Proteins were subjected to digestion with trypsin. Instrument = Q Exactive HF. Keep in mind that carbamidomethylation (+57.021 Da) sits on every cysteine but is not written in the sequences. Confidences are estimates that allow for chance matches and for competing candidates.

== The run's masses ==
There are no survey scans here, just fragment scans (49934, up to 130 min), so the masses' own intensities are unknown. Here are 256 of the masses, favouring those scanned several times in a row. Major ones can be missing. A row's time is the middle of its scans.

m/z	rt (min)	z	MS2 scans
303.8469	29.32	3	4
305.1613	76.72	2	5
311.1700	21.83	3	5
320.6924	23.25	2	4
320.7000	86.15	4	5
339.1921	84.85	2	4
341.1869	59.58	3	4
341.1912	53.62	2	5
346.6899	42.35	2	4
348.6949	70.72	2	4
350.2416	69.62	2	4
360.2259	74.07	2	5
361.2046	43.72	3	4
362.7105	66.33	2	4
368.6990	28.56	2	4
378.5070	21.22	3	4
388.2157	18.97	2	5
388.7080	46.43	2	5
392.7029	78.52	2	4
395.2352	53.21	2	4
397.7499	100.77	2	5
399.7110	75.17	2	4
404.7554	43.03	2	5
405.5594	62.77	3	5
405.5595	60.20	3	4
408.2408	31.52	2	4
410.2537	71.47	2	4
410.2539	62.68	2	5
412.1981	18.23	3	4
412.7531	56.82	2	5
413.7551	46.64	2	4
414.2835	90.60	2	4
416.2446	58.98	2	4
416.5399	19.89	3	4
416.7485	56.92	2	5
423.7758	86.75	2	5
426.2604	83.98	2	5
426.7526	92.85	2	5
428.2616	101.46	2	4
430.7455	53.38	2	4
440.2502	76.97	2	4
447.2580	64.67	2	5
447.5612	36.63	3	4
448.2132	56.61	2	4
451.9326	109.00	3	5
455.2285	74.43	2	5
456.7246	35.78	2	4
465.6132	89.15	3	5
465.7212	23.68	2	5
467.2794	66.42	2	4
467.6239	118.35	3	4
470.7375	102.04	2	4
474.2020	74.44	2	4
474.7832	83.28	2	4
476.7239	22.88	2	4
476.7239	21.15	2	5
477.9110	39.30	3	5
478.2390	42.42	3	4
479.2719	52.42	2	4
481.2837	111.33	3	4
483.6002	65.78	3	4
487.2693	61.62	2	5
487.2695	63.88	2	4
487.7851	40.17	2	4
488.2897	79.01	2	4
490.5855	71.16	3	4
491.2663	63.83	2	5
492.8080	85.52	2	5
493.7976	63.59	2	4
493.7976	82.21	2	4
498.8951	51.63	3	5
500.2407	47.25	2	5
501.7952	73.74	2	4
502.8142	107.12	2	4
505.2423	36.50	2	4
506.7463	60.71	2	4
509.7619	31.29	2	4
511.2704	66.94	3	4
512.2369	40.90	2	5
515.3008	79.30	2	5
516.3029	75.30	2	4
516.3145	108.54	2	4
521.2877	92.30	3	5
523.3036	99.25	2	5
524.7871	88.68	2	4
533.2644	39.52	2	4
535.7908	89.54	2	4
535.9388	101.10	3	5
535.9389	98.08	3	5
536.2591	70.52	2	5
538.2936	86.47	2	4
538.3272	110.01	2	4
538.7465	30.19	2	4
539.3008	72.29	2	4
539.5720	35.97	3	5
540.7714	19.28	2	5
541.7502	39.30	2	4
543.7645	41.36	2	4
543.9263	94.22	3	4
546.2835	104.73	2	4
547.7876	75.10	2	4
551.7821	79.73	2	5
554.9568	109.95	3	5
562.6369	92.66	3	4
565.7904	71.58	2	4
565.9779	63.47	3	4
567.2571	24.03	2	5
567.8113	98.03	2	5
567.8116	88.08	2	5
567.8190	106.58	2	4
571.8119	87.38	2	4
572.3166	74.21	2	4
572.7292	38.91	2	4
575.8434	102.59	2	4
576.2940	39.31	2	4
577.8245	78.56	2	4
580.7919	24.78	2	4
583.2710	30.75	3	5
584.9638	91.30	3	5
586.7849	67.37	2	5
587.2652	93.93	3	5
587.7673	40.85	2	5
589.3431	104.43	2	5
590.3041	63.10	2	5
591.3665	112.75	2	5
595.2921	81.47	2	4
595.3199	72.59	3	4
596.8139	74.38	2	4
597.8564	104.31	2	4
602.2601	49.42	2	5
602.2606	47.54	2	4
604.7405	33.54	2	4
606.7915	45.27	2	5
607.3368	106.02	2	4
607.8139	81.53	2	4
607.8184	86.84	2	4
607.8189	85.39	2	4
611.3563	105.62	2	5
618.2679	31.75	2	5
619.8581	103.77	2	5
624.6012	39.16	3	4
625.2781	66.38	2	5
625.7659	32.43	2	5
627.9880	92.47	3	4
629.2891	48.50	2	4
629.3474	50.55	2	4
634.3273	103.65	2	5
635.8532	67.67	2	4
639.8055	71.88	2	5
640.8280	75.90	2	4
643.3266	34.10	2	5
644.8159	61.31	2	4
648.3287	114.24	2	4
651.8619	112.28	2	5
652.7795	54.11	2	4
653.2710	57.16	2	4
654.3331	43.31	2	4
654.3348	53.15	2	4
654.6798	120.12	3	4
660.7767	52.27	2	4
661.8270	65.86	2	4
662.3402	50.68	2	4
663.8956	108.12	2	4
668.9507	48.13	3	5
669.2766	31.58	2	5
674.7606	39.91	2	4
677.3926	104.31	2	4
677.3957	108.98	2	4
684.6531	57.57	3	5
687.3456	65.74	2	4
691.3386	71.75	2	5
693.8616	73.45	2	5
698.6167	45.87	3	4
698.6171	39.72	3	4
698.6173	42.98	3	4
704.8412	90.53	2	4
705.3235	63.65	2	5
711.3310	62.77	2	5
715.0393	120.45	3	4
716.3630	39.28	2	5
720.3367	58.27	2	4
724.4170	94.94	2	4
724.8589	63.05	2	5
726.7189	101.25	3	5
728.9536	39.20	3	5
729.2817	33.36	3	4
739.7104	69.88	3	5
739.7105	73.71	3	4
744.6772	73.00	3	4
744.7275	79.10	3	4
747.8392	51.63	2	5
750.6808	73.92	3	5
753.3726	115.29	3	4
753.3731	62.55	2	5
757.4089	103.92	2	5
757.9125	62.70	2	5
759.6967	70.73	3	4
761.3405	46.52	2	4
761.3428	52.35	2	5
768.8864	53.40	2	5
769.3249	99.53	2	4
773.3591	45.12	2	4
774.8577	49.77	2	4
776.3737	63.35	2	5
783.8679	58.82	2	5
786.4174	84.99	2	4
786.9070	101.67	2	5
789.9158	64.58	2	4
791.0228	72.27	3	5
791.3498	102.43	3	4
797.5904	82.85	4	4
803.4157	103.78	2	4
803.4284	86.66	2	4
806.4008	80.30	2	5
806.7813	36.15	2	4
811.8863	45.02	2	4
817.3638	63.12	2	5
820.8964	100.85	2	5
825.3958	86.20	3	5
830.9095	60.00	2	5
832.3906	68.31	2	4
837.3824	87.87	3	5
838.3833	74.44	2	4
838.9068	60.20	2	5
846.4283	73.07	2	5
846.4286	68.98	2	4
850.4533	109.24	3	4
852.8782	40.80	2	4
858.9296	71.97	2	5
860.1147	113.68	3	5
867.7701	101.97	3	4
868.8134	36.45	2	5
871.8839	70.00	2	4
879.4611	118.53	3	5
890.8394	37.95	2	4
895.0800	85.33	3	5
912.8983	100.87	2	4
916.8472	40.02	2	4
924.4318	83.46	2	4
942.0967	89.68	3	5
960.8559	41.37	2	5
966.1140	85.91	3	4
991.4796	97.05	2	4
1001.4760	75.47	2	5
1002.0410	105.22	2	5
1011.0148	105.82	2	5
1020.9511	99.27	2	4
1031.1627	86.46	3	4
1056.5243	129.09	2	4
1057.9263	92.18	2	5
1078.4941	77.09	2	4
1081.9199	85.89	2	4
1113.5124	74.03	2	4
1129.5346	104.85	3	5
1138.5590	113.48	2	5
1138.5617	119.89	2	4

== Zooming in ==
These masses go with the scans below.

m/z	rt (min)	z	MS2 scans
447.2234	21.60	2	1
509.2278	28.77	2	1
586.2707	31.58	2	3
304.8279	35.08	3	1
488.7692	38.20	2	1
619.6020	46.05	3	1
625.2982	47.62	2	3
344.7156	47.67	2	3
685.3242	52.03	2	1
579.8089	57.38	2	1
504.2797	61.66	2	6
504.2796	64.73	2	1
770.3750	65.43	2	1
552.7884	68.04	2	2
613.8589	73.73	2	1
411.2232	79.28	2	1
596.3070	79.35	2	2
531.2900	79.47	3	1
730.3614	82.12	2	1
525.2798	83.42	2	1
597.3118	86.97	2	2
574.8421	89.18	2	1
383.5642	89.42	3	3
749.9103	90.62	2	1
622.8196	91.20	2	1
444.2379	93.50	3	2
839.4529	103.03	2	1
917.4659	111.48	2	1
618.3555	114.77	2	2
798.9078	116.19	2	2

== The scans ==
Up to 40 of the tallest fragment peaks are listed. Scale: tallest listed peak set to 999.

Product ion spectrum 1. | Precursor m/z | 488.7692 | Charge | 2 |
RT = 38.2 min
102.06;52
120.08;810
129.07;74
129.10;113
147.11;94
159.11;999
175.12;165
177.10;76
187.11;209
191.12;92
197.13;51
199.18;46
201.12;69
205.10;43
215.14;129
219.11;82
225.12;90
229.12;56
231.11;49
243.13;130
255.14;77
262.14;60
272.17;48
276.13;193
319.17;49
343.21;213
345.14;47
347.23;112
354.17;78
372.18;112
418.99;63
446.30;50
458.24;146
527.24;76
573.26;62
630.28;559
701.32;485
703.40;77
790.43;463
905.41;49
Call: SVSGAEVTVK
Match confidence: high, 99%
Peak assignments: imm E (102.06) | y1-H2O (129.10) | y1 (147.11) | a2 (159.11) | b2 (187.11) | internal-SGAE (345.14) | y3 (347.23) | y4 (446.30) | y7 (703.40) | y8 (790.43)

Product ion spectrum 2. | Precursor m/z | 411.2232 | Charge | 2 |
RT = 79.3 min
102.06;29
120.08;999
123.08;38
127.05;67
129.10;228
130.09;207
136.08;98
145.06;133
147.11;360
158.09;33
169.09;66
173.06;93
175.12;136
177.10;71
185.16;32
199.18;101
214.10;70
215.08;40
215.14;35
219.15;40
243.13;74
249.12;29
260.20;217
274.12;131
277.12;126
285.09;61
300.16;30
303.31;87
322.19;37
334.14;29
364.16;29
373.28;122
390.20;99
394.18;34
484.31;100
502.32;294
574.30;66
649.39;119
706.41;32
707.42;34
Call: DGFELIK
Match confidence: fairly high, 90%
Peak assignments: imm E (102.06) | imm F (120.08) | y1-H2O (129.10) | y1-NH3 (130.09) | a2 (145.06) | y1 (147.11) | b2 (173.06) | internal-EL-CO (215.14) | internal-EL (243.13) | internal-FE-CO (249.12) | y2 (260.20) | internal-FE (277.12) | internal-GFE (334.14) | y3 (373.28) | internal-FEL (390.20) | y4-H2O (484.31) | y4 (502.32) | y5 (649.39) | y6 (706.41)

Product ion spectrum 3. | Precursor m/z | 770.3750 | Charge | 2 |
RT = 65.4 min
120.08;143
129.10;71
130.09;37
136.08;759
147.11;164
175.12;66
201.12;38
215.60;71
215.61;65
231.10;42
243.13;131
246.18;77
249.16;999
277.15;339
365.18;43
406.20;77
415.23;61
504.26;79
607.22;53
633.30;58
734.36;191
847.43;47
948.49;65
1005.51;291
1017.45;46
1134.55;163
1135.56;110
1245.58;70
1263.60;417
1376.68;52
Call: YLEEGTLTEEEVK
Match confidence: high, 99%
Peak assignments: y1-H2O (129.10) | y1-NH3 (130.09) | imm Y (136.08) | y1 (147.11) | internal-TE (231.10) | internal-LE (243.13) | y2 (246.18) | a2 (249.16) | b2 (277.15) | b3 (406.20) | y4 (504.26) | y5 (633.30) | y6 (734.36) | y7 (847.43) | y8 (948.49) | y9 (1005.51) | y10 (1134.55) | y11-H2O (1245.58) | y11 (1263.60) | y12 (1376.68)

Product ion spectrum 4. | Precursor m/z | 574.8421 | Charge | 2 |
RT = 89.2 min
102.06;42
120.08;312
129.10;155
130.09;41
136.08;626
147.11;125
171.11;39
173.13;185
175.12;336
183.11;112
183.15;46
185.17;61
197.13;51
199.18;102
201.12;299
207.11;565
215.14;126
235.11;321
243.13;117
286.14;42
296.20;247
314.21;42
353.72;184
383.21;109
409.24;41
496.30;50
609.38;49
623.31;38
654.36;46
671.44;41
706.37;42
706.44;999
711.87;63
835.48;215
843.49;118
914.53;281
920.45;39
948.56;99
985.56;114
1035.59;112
Call: LSLEPLIAHR
Match confidence: high, 99%
Peak assignments: imm E (102.06) | a2 (173.13) | y1 (175.12) | b2-H2O (183.11) | b2 (201.12) | internal-LE-CO (215.14) | internal-LE (243.13) | b3-H2O (296.20) | b3 (314.21) | y6++ (353.72) | y3 (383.21) | y7-H2O++ (409.24) | y4 (496.30) | y5 (609.38) | y6 (706.44) | y7 (835.48) | y8 (948.56) | y9 (1035.59)

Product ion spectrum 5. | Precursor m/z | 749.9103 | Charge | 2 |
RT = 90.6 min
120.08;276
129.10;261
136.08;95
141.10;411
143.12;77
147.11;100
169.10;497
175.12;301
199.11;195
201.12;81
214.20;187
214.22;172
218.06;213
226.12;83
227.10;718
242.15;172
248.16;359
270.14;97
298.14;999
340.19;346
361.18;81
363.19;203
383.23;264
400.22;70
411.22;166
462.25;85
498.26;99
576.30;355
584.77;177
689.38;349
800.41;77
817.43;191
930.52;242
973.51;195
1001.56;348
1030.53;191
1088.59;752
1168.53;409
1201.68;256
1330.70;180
Call: APEISALQINVDTK
Match confidence: high, 99%
Peak assignments: y1-H2O (129.10) | a2 (141.10) | y1 (147.11) | b2 (169.10) | internal-PE-CO (199.11) | internal-IS (201.12) | internal-PE (227.10) | internal-LQ (242.15) | y2 (248.16) | a3 (270.14) | b3 (298.14) | internal-PEI (340.19) | y3 (363.19) | a4 (383.23) | y7-H2O++ (400.22) | b4 (411.22) | y4 (462.25) | b5 (498.26) | y5 (576.30) | y6 (689.38) | y7-NH3 (800.41) | y7 (817.43) | y8 (930.52) | y9 (1001.56) | y10 (1088.59) | y11 (1201.68) | y12 (1330.70)

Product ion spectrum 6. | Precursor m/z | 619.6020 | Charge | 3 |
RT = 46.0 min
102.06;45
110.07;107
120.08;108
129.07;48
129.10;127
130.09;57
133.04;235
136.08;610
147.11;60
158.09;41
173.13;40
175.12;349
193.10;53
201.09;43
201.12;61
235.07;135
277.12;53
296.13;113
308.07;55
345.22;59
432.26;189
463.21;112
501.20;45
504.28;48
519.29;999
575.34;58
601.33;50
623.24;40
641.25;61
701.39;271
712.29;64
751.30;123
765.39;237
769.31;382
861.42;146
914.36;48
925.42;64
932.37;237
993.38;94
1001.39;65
Call: TGHTDEAGYCM[Oxidation]VSSAVR
Match confidence: high, 99%
Peak assignments: imm E (102.06) | imm H (110.07) | internal-AG (129.07) | imm C(cam) (133.04) | imm Y (136.08) | y1-NH3 (158.09) | y1 (175.12) | internal-EA (201.09) | b3 (296.13) | internal-CM[Oxidation] (308.07) | y3 (345.22) | y4 (432.26) | y8++ (463.21) | y5 (519.29) | y6-NH3 (601.33) | b6-H2O (623.24) | b6 (641.25) | y7-CH4SO (701.39) | b7 (712.29) | b8-H2O (751.30) | y7 (765.39) | b8 (769.31) | y8-CH4SO (861.42) | b9-H2O (914.36) | y8 (925.42) | b9 (932.37)

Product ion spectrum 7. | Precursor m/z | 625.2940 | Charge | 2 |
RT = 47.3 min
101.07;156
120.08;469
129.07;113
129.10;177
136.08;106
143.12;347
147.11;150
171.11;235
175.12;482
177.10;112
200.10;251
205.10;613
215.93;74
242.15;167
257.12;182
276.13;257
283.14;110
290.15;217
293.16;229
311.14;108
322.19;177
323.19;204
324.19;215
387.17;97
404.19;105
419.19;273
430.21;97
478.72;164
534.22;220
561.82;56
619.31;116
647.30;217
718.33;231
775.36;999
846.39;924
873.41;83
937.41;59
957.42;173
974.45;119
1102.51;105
Call: FGAQAGAIDEDR
Match confidence: high, 99%
Peak assignments: imm Q (101.07) | imm F (120.08) | internal-GA (129.07) | y1 (175.12) | a2 (177.10) | internal-AQ (200.10) | b2 (205.10) | internal-GAI (242.15) | internal-GAQ (257.12) | b3 (276.13) | y2 (290.15) | b4-NH3 (387.17) | b4 (404.19) | y3 (419.19) | y9-H2O++ (478.72) | y4 (534.22) | y5 (647.30) | y6 (718.33) | y7 (775.36) | y8 (846.39) | y9-NH3 (957.42) | y9 (974.45) | y11 (1102.51)

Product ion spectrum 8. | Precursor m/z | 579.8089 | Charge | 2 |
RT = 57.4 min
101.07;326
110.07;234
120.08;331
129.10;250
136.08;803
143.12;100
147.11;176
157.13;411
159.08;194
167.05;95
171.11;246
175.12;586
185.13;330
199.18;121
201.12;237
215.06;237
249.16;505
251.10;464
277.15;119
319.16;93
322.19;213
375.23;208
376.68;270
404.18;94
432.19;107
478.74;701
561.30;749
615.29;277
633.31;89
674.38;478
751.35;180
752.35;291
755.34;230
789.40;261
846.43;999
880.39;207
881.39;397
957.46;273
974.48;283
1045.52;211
Call: LAQGDLGESLR
Match confidence: high, 99%
Peak assignments: imm Q (101.07) | internal-LG-CO (143.12) | a2 (157.13) | internal-LG (171.11) | y1 (175.12) | b2 (185.13) | internal-SL (201.12) | y3 (375.23) | y9-H2O++ (478.74) | y5 (561.30) | y6 (674.38) | y7 (789.40) | y8 (846.43) | y9-NH3 (957.46) | y9 (974.48) | y10 (1045.52)

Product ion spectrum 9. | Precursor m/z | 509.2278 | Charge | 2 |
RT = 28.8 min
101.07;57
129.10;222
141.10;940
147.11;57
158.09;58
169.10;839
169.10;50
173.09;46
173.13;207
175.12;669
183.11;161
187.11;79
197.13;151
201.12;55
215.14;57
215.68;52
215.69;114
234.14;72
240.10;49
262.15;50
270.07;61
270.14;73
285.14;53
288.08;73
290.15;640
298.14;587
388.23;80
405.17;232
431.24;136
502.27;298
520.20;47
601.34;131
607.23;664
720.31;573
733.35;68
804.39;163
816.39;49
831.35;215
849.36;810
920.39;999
Call: PAEISDDDR
Match confidence: high, 99%
Peak assignments: a2 (141.10) | y1-NH3 (158.09) | b2 (169.10) | internal-IS-CO (173.13) | y1 (175.12) | internal-IS-H2O (183.11) | internal-IS (201.12) | a3 (270.14) | y2 (290.15) | b3 (298.14) | y3 (405.17) | y4 (520.20) | y5 (607.23) | y6 (720.31) | y7-H2O (831.35) | y7 (849.36) | y8 (920.39)

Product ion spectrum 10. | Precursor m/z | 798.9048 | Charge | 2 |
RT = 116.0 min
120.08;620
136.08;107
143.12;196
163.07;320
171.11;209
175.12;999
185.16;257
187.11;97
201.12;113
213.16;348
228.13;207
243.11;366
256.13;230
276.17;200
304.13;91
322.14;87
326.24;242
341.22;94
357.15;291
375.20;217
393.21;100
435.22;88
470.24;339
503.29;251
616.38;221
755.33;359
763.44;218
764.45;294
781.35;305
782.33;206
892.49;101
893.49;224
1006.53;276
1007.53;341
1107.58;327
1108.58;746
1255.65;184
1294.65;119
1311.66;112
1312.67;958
Call: no reliable match

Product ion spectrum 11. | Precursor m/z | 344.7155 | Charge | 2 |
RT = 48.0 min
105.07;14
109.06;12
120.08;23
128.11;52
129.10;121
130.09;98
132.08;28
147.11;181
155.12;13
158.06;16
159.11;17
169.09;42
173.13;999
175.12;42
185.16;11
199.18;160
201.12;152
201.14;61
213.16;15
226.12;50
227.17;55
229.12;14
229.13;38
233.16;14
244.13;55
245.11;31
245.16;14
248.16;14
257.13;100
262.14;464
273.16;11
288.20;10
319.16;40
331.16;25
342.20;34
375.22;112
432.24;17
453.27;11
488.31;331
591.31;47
Call: no peptide assigned

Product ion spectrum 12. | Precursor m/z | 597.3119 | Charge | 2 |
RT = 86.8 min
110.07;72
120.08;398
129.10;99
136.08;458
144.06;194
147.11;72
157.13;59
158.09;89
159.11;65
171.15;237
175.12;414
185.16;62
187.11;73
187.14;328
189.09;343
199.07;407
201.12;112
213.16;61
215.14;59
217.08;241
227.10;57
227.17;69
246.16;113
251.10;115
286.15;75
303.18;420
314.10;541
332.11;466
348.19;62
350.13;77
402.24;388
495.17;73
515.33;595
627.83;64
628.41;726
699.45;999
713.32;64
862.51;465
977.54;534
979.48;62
Call: DTDYALLVGAR
Match confidence: high, 99%
Peak assignments: imm Y (136.08) | y1-NH3 (158.09) | y1 (175.12) | internal-LV-CO (185.16) | a2 (189.09) | b2-H2O (199.07) | internal-LV (213.16) | b2 (217.08) | internal-LL (227.17) | y2 (246.16) | y3-NH3 (286.15) | y3 (303.18) | b3-H2O (314.10) | b3 (332.11) | internal-YAL (348.19) | internal-DYA (350.13) | y4 (402.24) | b4 (495.17) | y5 (515.33) | y6 (628.41) | y7 (699.45) | y8 (862.51) | y9 (977.54)

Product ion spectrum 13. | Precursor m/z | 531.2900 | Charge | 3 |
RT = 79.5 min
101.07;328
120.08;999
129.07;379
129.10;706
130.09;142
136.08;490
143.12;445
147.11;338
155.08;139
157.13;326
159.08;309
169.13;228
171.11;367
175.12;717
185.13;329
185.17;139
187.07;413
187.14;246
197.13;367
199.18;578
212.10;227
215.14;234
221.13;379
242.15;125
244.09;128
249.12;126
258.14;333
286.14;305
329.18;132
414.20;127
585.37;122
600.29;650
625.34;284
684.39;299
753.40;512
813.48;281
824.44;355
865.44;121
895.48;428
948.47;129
Call: GADGLIAVAAGAGGHAGVK
Match confidence: fairly high, 90%
Peak assignments: a2 (101.07) | b2 (129.07) | y1-H2O (129.10) | y1-NH3 (130.09) | y1 (147.11) | internal-AVA (242.15) | b3 (244.09) | internal-DGL (286.14) | b5 (414.20) | y7 (625.34) | y9 (753.40) | y10 (824.44) | y11 (895.48)

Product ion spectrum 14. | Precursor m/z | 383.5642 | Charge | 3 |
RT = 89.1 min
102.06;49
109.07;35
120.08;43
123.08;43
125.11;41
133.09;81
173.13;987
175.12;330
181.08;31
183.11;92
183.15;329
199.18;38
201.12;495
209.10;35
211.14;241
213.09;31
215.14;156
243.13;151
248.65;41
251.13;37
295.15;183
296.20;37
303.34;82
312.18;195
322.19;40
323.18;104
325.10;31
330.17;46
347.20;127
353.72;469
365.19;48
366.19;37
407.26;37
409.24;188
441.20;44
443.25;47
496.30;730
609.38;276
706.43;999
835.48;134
The same neutral mass as scan 4, in a different charge state and at about the same time. The peaks in common include scan 4's b2, y1, y4, y5, y6, y6++ and y7.
Call: LSLEPLIAHR
Match confidence: high, 99%
Peak assignments: imm E (102.06) | a2 (173.13) | y1 (175.12) | b2-H2O (183.11) | internal-PL-CO (183.15) | b2 (201.12) | internal-AH (209.10) | internal-PL (211.14) | internal-LE-CO (215.14) | internal-LE (243.13) | y4++ (248.65) | y2-NH3 (295.15) | b3-H2O (296.20) | y2 (312.18) | internal-IAH (322.19) | internal-SLE (330.17) | y6++ (353.72) | y3-NH3 (366.19) | y7-H2O++ (409.24) | b4 (443.25) | y4 (496.30) | y5 (609.38) | y6 (706.43) | y7 (835.48)

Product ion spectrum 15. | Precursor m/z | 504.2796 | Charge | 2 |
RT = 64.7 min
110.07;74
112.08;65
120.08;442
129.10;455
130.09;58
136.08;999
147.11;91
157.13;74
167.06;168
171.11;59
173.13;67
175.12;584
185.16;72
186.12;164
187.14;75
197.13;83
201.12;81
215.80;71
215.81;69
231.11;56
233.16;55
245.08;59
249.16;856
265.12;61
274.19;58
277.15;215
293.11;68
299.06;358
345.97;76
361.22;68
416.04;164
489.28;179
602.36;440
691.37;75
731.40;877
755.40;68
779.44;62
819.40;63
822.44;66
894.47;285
Call: IYELQSVR
Match confidence: fairly high, 90%
Peak assignments: imm Y (136.08) | y1 (175.12) | a2 (249.16) | internal-YE-CO (265.12) | y2 (274.19) | b2 (277.15) | internal-YE (293.11) | y3 (361.22) | y4 (489.28) | y5 (602.36) | y6 (731.40) | y7 (894.47)

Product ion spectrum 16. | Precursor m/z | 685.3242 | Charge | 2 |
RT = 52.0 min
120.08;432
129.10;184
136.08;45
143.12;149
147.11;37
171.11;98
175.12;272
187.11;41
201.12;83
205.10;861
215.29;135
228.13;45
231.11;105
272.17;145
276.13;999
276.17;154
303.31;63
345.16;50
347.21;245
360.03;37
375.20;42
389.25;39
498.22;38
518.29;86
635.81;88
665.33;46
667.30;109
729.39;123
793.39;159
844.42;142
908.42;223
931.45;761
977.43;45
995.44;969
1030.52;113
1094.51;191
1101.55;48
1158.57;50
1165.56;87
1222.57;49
Call: FGAVSDQM[Oxidation]EITR
Match confidence: high, 99%
Peak assignments: imm F (120.08) | internal-AV-CO (143.12) | internal-AV (171.11) | y1 (175.12) | internal-VS (187.11) | b2 (205.10) | internal-GAV (228.13) | b3 (276.13) | y2 (276.17) | a4 (347.21) | b4 (375.20) | y3 (389.25) | y8++ (498.22) | y4 (518.29) | y5 (665.33) | y6-CH4SO (729.39) | y6 (793.39) | y7-CH4SO (844.42) | y7 (908.42) | y8-CH4SO (931.45) | y8-H2O (977.43) | y8 (995.44) | y9-CH4SO (1030.52) | y9 (1094.51) | y10-CH4SO (1101.55) | y11-CH4SO (1158.57) | y10 (1165.56) | y11 (1222.57)

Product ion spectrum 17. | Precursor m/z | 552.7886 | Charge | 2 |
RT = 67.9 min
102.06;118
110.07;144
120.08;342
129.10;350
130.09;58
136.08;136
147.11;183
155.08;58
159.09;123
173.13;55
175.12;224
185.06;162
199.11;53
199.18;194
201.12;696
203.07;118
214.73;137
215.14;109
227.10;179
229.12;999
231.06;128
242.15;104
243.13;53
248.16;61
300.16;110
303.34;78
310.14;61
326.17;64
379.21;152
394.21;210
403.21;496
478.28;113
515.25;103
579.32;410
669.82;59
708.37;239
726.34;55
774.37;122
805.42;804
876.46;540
Call: VEAPETVFGR
Match confidence: high, 99%
Peak assignments: imm E (102.06) | imm F (120.08) | y1 (175.12) | internal-PE-CO (199.11) | a2 (201.12) | internal-PE (227.10) | b2 (229.12) | b3 (300.16) | y3 (379.21) | y7-H2O++ (394.21) | y7++ (403.21) | y4 (478.28) | y5 (579.32) | y6 (708.37) | y7 (805.42) | y8 (876.46)

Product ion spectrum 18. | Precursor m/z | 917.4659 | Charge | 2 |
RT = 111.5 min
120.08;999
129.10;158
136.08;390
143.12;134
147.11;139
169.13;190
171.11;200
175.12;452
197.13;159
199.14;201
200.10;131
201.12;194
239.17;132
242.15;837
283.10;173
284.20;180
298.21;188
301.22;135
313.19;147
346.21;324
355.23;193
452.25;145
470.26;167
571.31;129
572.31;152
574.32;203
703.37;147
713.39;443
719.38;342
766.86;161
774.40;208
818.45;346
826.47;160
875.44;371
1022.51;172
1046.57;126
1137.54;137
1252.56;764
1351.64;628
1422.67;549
Call: GLLQAVDDFTAEAQLDK
Match confidence: high, 99%
Peak assignments: imm F (120.08) | y1-H2O (129.10) | a2 (143.12) | y1 (147.11) | b2 (171.11) | internal-QA (200.10) | internal-LQ (242.15) | b3 (284.20) | internal-LQA (313.19) | internal-LLQ (355.23) | y5 (574.32) | y6 (703.37) | y14-H2O++ (766.86) | y7 (774.40) | y8 (875.44) | y9 (1022.51) | y10 (1137.54) | y11 (1252.56) | y12 (1351.64) | y13 (1422.67)

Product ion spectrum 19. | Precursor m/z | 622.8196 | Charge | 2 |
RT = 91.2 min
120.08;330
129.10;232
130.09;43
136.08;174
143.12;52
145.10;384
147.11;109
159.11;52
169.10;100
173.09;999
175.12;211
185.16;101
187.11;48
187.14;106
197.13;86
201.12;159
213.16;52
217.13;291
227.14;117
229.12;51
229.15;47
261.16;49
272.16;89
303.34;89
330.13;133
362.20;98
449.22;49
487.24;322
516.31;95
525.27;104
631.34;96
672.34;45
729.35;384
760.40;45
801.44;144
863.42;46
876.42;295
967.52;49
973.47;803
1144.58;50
Call: TAVPFGFYTNK
Match confidence: high, 99%
Peak assignments: imm F (120.08) | y1-H2O (129.10) | y1-NH3 (130.09) | imm Y (136.08) | a2 (145.10) | y1 (147.11) | b2 (173.09) | internal-VP (197.13) | y2 (261.16) | b3 (272.16) | y3 (362.20) | internal-PFGF (449.22) | y8++ (487.24) | y4 (525.27) | y5 (672.34) | y6 (729.35) | y7 (876.42) | y8 (973.47)

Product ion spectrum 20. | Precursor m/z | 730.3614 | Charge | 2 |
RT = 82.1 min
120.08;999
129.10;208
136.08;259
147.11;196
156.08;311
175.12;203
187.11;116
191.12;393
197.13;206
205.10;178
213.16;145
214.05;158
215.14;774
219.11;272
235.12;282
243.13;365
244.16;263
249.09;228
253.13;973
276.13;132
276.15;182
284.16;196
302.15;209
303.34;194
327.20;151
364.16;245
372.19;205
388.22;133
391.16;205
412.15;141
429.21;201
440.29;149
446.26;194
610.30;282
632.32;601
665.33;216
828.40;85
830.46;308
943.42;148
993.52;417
Call: AFTM[Oxidation]YVVGEGIEK
Match confidence: high, 99%
Peak assignments: imm F (120.08) | y1-H2O (129.10) | imm Y (136.08) | y1 (147.11) | a2 (191.12) | b2 (219.11) | y2 (276.15) | b3-H2O (302.15) | internal-TM[Oxidation]Y (412.15) | y4 (446.26) | y6 (632.32) | b7 (828.40) | y8 (830.46) | y9 (993.52)

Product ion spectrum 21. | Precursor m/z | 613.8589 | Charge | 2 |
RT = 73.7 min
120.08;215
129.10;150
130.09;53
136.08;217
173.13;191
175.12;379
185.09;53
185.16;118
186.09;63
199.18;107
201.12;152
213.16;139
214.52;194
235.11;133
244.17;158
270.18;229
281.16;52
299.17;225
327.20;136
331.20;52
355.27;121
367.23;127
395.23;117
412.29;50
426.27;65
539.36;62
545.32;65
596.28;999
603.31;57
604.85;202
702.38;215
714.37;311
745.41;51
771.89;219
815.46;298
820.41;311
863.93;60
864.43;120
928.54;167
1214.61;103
Call: QGLILVNSASPK
Match confidence: high, 99%
Peak assignments: y1-H2O (129.10) | y1-NH3 (130.09) | b2 (186.09) | y2 (244.17) | b3-H2O (281.16) | b3 (299.17) | internal-LVN (327.20) | y3 (331.20) | b4-NH3 (395.23) | y6 (603.31) | prec-H2O++ (604.85) | y7 (702.38) | y8 (815.46) | y9 (928.54)

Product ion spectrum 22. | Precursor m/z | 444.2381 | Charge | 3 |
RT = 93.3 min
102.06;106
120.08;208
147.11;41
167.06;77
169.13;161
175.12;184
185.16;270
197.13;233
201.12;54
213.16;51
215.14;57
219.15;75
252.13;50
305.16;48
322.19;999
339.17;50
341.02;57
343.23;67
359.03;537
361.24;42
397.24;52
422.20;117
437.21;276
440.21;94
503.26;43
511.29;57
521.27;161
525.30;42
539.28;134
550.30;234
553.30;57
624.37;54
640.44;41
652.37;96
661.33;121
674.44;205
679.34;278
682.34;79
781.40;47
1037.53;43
Call: VPPGSTLELDFR
Match confidence: high, 99%
Peak assignments: imm E (102.06) | imm F (120.08) | a2 (169.13) | y1 (175.12) | b2 (197.13) | internal-TL (215.14) | internal-PPG (252.13) | y2-NH3 (305.16) | y2 (322.19) | internal-PPGS (339.17) | y3 (437.21) | internal-PPGST (440.21) | a6 (511.29) | b6-H2O (521.27) | b6 (539.28) | y4 (550.30) | internal-PPGSTL (553.30) | a7 (624.37) | b7 (652.37) | y5-H2O (661.33) | y5 (679.34) | b8 (781.40) | y9 (1037.53)

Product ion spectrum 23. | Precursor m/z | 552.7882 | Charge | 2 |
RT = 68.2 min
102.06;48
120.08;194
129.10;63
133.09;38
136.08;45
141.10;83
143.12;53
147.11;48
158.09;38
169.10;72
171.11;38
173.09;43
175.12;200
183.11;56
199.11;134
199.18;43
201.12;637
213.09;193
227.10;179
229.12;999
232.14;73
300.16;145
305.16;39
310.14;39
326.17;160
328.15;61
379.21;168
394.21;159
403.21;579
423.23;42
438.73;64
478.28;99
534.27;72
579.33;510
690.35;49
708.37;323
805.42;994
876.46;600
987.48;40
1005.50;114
The same precursor as scan 17 and at about the same time. Shared peaks include scan 17's y1, y3, y4, y5, y6, y7, y7++ and y8.
Call: VEAPETVFGR
Match confidence: high, 99%
Peak assignments: imm E (102.06) | imm F (120.08) | internal-AP-CO (141.10) | y1-NH3 (158.09) | internal-AP (169.10) | y1 (175.12) | internal-PE-CO (199.11) | a2 (201.12) | internal-PE (227.10) | b2 (229.12) | y2 (232.14) | b3 (300.16) | internal-PET-H2O (310.14) | internal-PET (328.15) | y3 (379.21) | y7-H2O++ (394.21) | y7++ (403.21) | y8++ (438.73) | y4 (478.28) | y5 (579.33) | y6-H2O (690.35) | y6 (708.37) | y7 (805.42) | y8 (876.46) | y9 (1005.50)

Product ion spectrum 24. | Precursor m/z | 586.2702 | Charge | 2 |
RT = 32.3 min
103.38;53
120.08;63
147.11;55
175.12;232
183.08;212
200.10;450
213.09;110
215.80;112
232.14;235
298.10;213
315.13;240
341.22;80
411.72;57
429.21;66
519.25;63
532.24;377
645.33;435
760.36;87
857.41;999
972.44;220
Call: AQDPDIGQN[Deamidated]GR
Match confidence: fairly high, 95%
Peak assignments: y1 (175.12) | b2-NH3 (183.08) | b2 (200.10) | internal-DP (213.09) | y2 (232.14) | b3-NH3 (298.10) | b3 (315.13) | y8++ (429.21) | y5 (532.24) | y6 (645.33) | y7 (760.36) | y8 (857.41) | y9 (972.44)

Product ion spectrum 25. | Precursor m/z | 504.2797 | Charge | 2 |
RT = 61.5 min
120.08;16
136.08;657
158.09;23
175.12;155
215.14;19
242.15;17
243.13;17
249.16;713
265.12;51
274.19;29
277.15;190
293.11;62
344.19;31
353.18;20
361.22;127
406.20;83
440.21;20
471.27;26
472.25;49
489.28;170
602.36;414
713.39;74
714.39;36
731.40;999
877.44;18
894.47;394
Same precursor as scan 15, but 3 min earlier. Recurring here: that scan's b2, y1, y2, y3, y4, y5, y6 and y7.
Call: IYELQSVR
Match confidence: fairly high, 90%
Peak assignments: imm Y (136.08) | y1-NH3 (158.09) | y1 (175.12) | internal-EL-CO (215.14) | internal-LQ (242.15) | internal-EL (243.13) | a2 (249.16) | internal-YE-CO (265.12) | y2 (274.19) | b2 (277.15) | internal-YE (293.11) | y3-NH3 (344.19) | y3 (361.22) | b3 (406.20) | y4-H2O (471.27) | y4-NH3 (472.25) | y4 (489.28) | y5 (602.36) | y6-H2O (713.39) | y6 (731.40) | y7-NH3 (877.44) | y7 (894.47)

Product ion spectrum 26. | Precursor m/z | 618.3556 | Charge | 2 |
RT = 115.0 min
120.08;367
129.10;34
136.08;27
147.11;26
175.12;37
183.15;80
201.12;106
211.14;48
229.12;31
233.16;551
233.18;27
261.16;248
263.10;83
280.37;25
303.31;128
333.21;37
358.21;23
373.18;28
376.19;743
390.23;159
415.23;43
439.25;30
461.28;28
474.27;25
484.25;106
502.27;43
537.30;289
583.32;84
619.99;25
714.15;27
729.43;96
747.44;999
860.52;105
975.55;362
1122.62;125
Call: IFDIPIFGSVK
Match confidence: high, 99%
Peak assignments: imm F (120.08) | y1-H2O (129.10) | y1 (147.11) | internal-IP-CO (183.15) | internal-DI-CO (201.12) | internal-IP (211.14) | internal-DI (229.12) | a2 (233.16) | b2 (261.16) | internal-FD (263.10) | y3 (333.21) | internal-PIF (358.21) | b3 (376.19) | y4 (390.23) | internal-PIFG (415.23) | internal-DIPI (439.25) | internal-PIFGS (502.27) | y5 (537.30) | y7-H2O (729.43) | y7 (747.44) | y8 (860.52) | y9 (975.55) | y10 (1122.62)

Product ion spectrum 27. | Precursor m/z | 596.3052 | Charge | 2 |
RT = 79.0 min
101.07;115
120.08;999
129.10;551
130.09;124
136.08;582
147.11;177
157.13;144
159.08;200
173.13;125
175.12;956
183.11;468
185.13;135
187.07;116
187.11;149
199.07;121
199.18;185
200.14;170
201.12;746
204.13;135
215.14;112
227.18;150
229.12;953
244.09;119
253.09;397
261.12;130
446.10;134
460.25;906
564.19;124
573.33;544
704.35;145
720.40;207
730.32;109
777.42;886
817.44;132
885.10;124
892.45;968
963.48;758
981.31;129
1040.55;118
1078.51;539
Call: LDAN[Deamidated]GFLGVER
Match confidence: high, 99%
Peak assignments: imm F (120.08) | internal-DA-CO (159.08) | y1 (175.12) | internal-DA (187.07) | a2 (201.12) | b2 (229.12) | internal-AN[Deamidated]G (244.09) | y4 (460.25) | y5 (573.33) | y6 (720.40) | y7 (777.42) | y8 (892.45) | y9 (963.48) | y10 (1078.51)

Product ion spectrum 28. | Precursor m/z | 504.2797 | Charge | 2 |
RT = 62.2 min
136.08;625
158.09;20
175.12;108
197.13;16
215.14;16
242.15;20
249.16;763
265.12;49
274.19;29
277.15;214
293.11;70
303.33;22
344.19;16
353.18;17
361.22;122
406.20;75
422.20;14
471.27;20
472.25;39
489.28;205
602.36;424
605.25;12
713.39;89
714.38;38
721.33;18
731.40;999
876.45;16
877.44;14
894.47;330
The same precursor as scan 25. The peaks in common include scan 25's b3, y1, y2, y3, y4, y5, y6 and y7.
Call: IYELQSVR
Match confidence: fairly high, 90%
Peak assignments: imm Y (136.08) | y1-NH3 (158.09) | y1 (175.12) | internal-LQ (242.15) | a2 (249.16) | internal-YE-CO (265.12) | y2 (274.19) | b2 (277.15) | internal-YE (293.11) | y3-NH3 (344.19) | y3 (361.22) | b3 (406.20) | y4-H2O (471.27) | y4-NH3 (472.25) | y4 (489.28) | y5 (602.36) | y6-H2O (713.39) | y6 (731.40) | y7-H2O (876.45) | y7-NH3 (877.44) | y7 (894.47)

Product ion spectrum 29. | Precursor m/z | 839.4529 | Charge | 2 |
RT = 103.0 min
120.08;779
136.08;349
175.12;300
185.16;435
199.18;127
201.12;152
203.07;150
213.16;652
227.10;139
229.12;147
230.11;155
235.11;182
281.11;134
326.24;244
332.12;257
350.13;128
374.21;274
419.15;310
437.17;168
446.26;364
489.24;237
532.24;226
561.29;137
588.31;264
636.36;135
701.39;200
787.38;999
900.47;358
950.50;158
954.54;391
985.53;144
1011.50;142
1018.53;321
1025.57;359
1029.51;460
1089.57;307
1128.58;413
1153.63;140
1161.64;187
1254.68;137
Call: VLFTQAGM[Oxidation]LLVDQAR
Match confidence: high, 99%
Peak assignments: imm F (120.08) | y1 (175.12) | a2 (185.16) | b2 (213.16) | internal-LLV (326.24) | y3 (374.21) | y4 (489.24) | y5 (588.31) | y6 (701.39) | y9-CH4SO (954.54) | y9 (1018.53) | y10-CH4SO (1025.57) | y10 (1089.57) | y11-CH4SO (1153.63) | y12-CH4SO (1254.68)

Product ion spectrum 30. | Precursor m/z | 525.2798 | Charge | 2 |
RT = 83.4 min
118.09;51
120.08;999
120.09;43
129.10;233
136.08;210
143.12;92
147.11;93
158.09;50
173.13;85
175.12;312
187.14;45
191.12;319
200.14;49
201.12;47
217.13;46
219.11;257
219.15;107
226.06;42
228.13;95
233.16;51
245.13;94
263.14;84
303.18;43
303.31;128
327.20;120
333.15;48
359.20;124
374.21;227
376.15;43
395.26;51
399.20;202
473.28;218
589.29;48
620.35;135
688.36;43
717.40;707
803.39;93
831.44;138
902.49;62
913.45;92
Call: FANPFVAGAR
Match confidence: high, 99%
Peak assignments: imm F (120.08) | y1-NH3 (158.09) | y1 (175.12) | a2 (191.12) | internal-PF-CO (217.13) | b2 (219.11) | internal-VAG (228.13) | internal-PF (245.13) | y3 (303.18) | b3 (333.15) | y7++ (359.20) | y4 (374.21) | y5 (473.28) | y6 (620.35) | y7 (717.40) | y8 (831.44) | y9 (902.49)

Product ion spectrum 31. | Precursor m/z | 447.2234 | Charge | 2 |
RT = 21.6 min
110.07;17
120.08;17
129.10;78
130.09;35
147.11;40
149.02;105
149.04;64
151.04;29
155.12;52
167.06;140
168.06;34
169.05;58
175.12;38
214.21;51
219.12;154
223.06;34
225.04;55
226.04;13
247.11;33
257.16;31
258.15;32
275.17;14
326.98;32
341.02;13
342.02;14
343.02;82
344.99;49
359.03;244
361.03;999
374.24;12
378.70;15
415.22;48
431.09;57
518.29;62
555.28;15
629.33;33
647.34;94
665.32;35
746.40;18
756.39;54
Call: M[Oxidation]VEGSVQK
Match confidence: high, 99%
Peak assignments: y1-H2O (129.10) | y1-NH3 (130.09) | y1 (147.11) | a2 (219.12) | b2 (247.11) | y2-H2O (257.16) | y2-NH3 (258.15) | y2 (275.17) | y3 (374.24) | prec-CH4SO++ (415.22) | y5 (518.29) | b6-CH4SO (555.28) | y6-H2O (629.33) | y6 (647.34) | y7 (746.40)

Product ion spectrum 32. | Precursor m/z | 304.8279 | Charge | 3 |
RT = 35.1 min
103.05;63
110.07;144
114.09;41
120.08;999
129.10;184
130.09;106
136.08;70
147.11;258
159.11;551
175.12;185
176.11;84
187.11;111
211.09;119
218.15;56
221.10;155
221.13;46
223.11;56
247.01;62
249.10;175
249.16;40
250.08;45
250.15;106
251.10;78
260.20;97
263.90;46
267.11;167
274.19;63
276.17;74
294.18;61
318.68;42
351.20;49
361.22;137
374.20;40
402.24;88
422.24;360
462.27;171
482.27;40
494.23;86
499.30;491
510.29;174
Call: FEHPQVR
Match confidence: high, 99%
Peak assignments: imm H (110.07) | imm F (120.08) | y1 (175.12) | y4++ (250.15) | y2 (274.19) | y5++ (318.68) | y6-H2O++ (374.20) | y3 (402.24) | y4-NH3 (482.27) | y4 (499.30)

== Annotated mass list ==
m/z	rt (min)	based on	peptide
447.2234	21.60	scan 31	M[Oxidation]VEGSVQK
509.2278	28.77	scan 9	PAEISDDDR
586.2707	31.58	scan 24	AQDPDIGQN[Deamidated]GR
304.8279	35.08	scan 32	FEHPQVR
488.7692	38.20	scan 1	SVSGAEVTVK
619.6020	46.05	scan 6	TGHTDEAGYCM[Oxidation]VSSAVR
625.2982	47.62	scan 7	FGAQAGAIDEDR
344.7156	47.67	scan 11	no label
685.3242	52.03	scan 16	FGAVSDQM[Oxidation]EITR
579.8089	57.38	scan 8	LAQGDLGESLR
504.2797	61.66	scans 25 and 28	IYELQSVR
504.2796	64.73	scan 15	IYELQSVR
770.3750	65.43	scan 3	YLEEGTLTEEEVK
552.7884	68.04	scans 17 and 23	VEAPETVFGR
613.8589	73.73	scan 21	QGLILVNSASPK
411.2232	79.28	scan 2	DGFELIK
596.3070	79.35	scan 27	LDAN[Deamidated]GFLGVER
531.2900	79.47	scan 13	GADGLIAVAAGAGGHAGVK
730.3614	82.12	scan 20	AFTM[Oxidation]YVVGEGIEK
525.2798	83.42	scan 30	FANPFVAGAR
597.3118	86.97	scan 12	DTDYALLVGAR
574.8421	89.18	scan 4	LSLEPLIAHR
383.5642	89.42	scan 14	LSLEPLIAHR
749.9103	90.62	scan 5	APEISALQINVDTK
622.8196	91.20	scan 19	TAVPFGFYTNK
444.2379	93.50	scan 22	VPPGSTLELDFR
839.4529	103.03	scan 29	VLFTQAGM[Oxidation]LLVDQAR
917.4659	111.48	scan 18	GLLQAVDDFTAEAQLDK
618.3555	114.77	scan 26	IFDIPIFGSVK
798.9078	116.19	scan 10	no label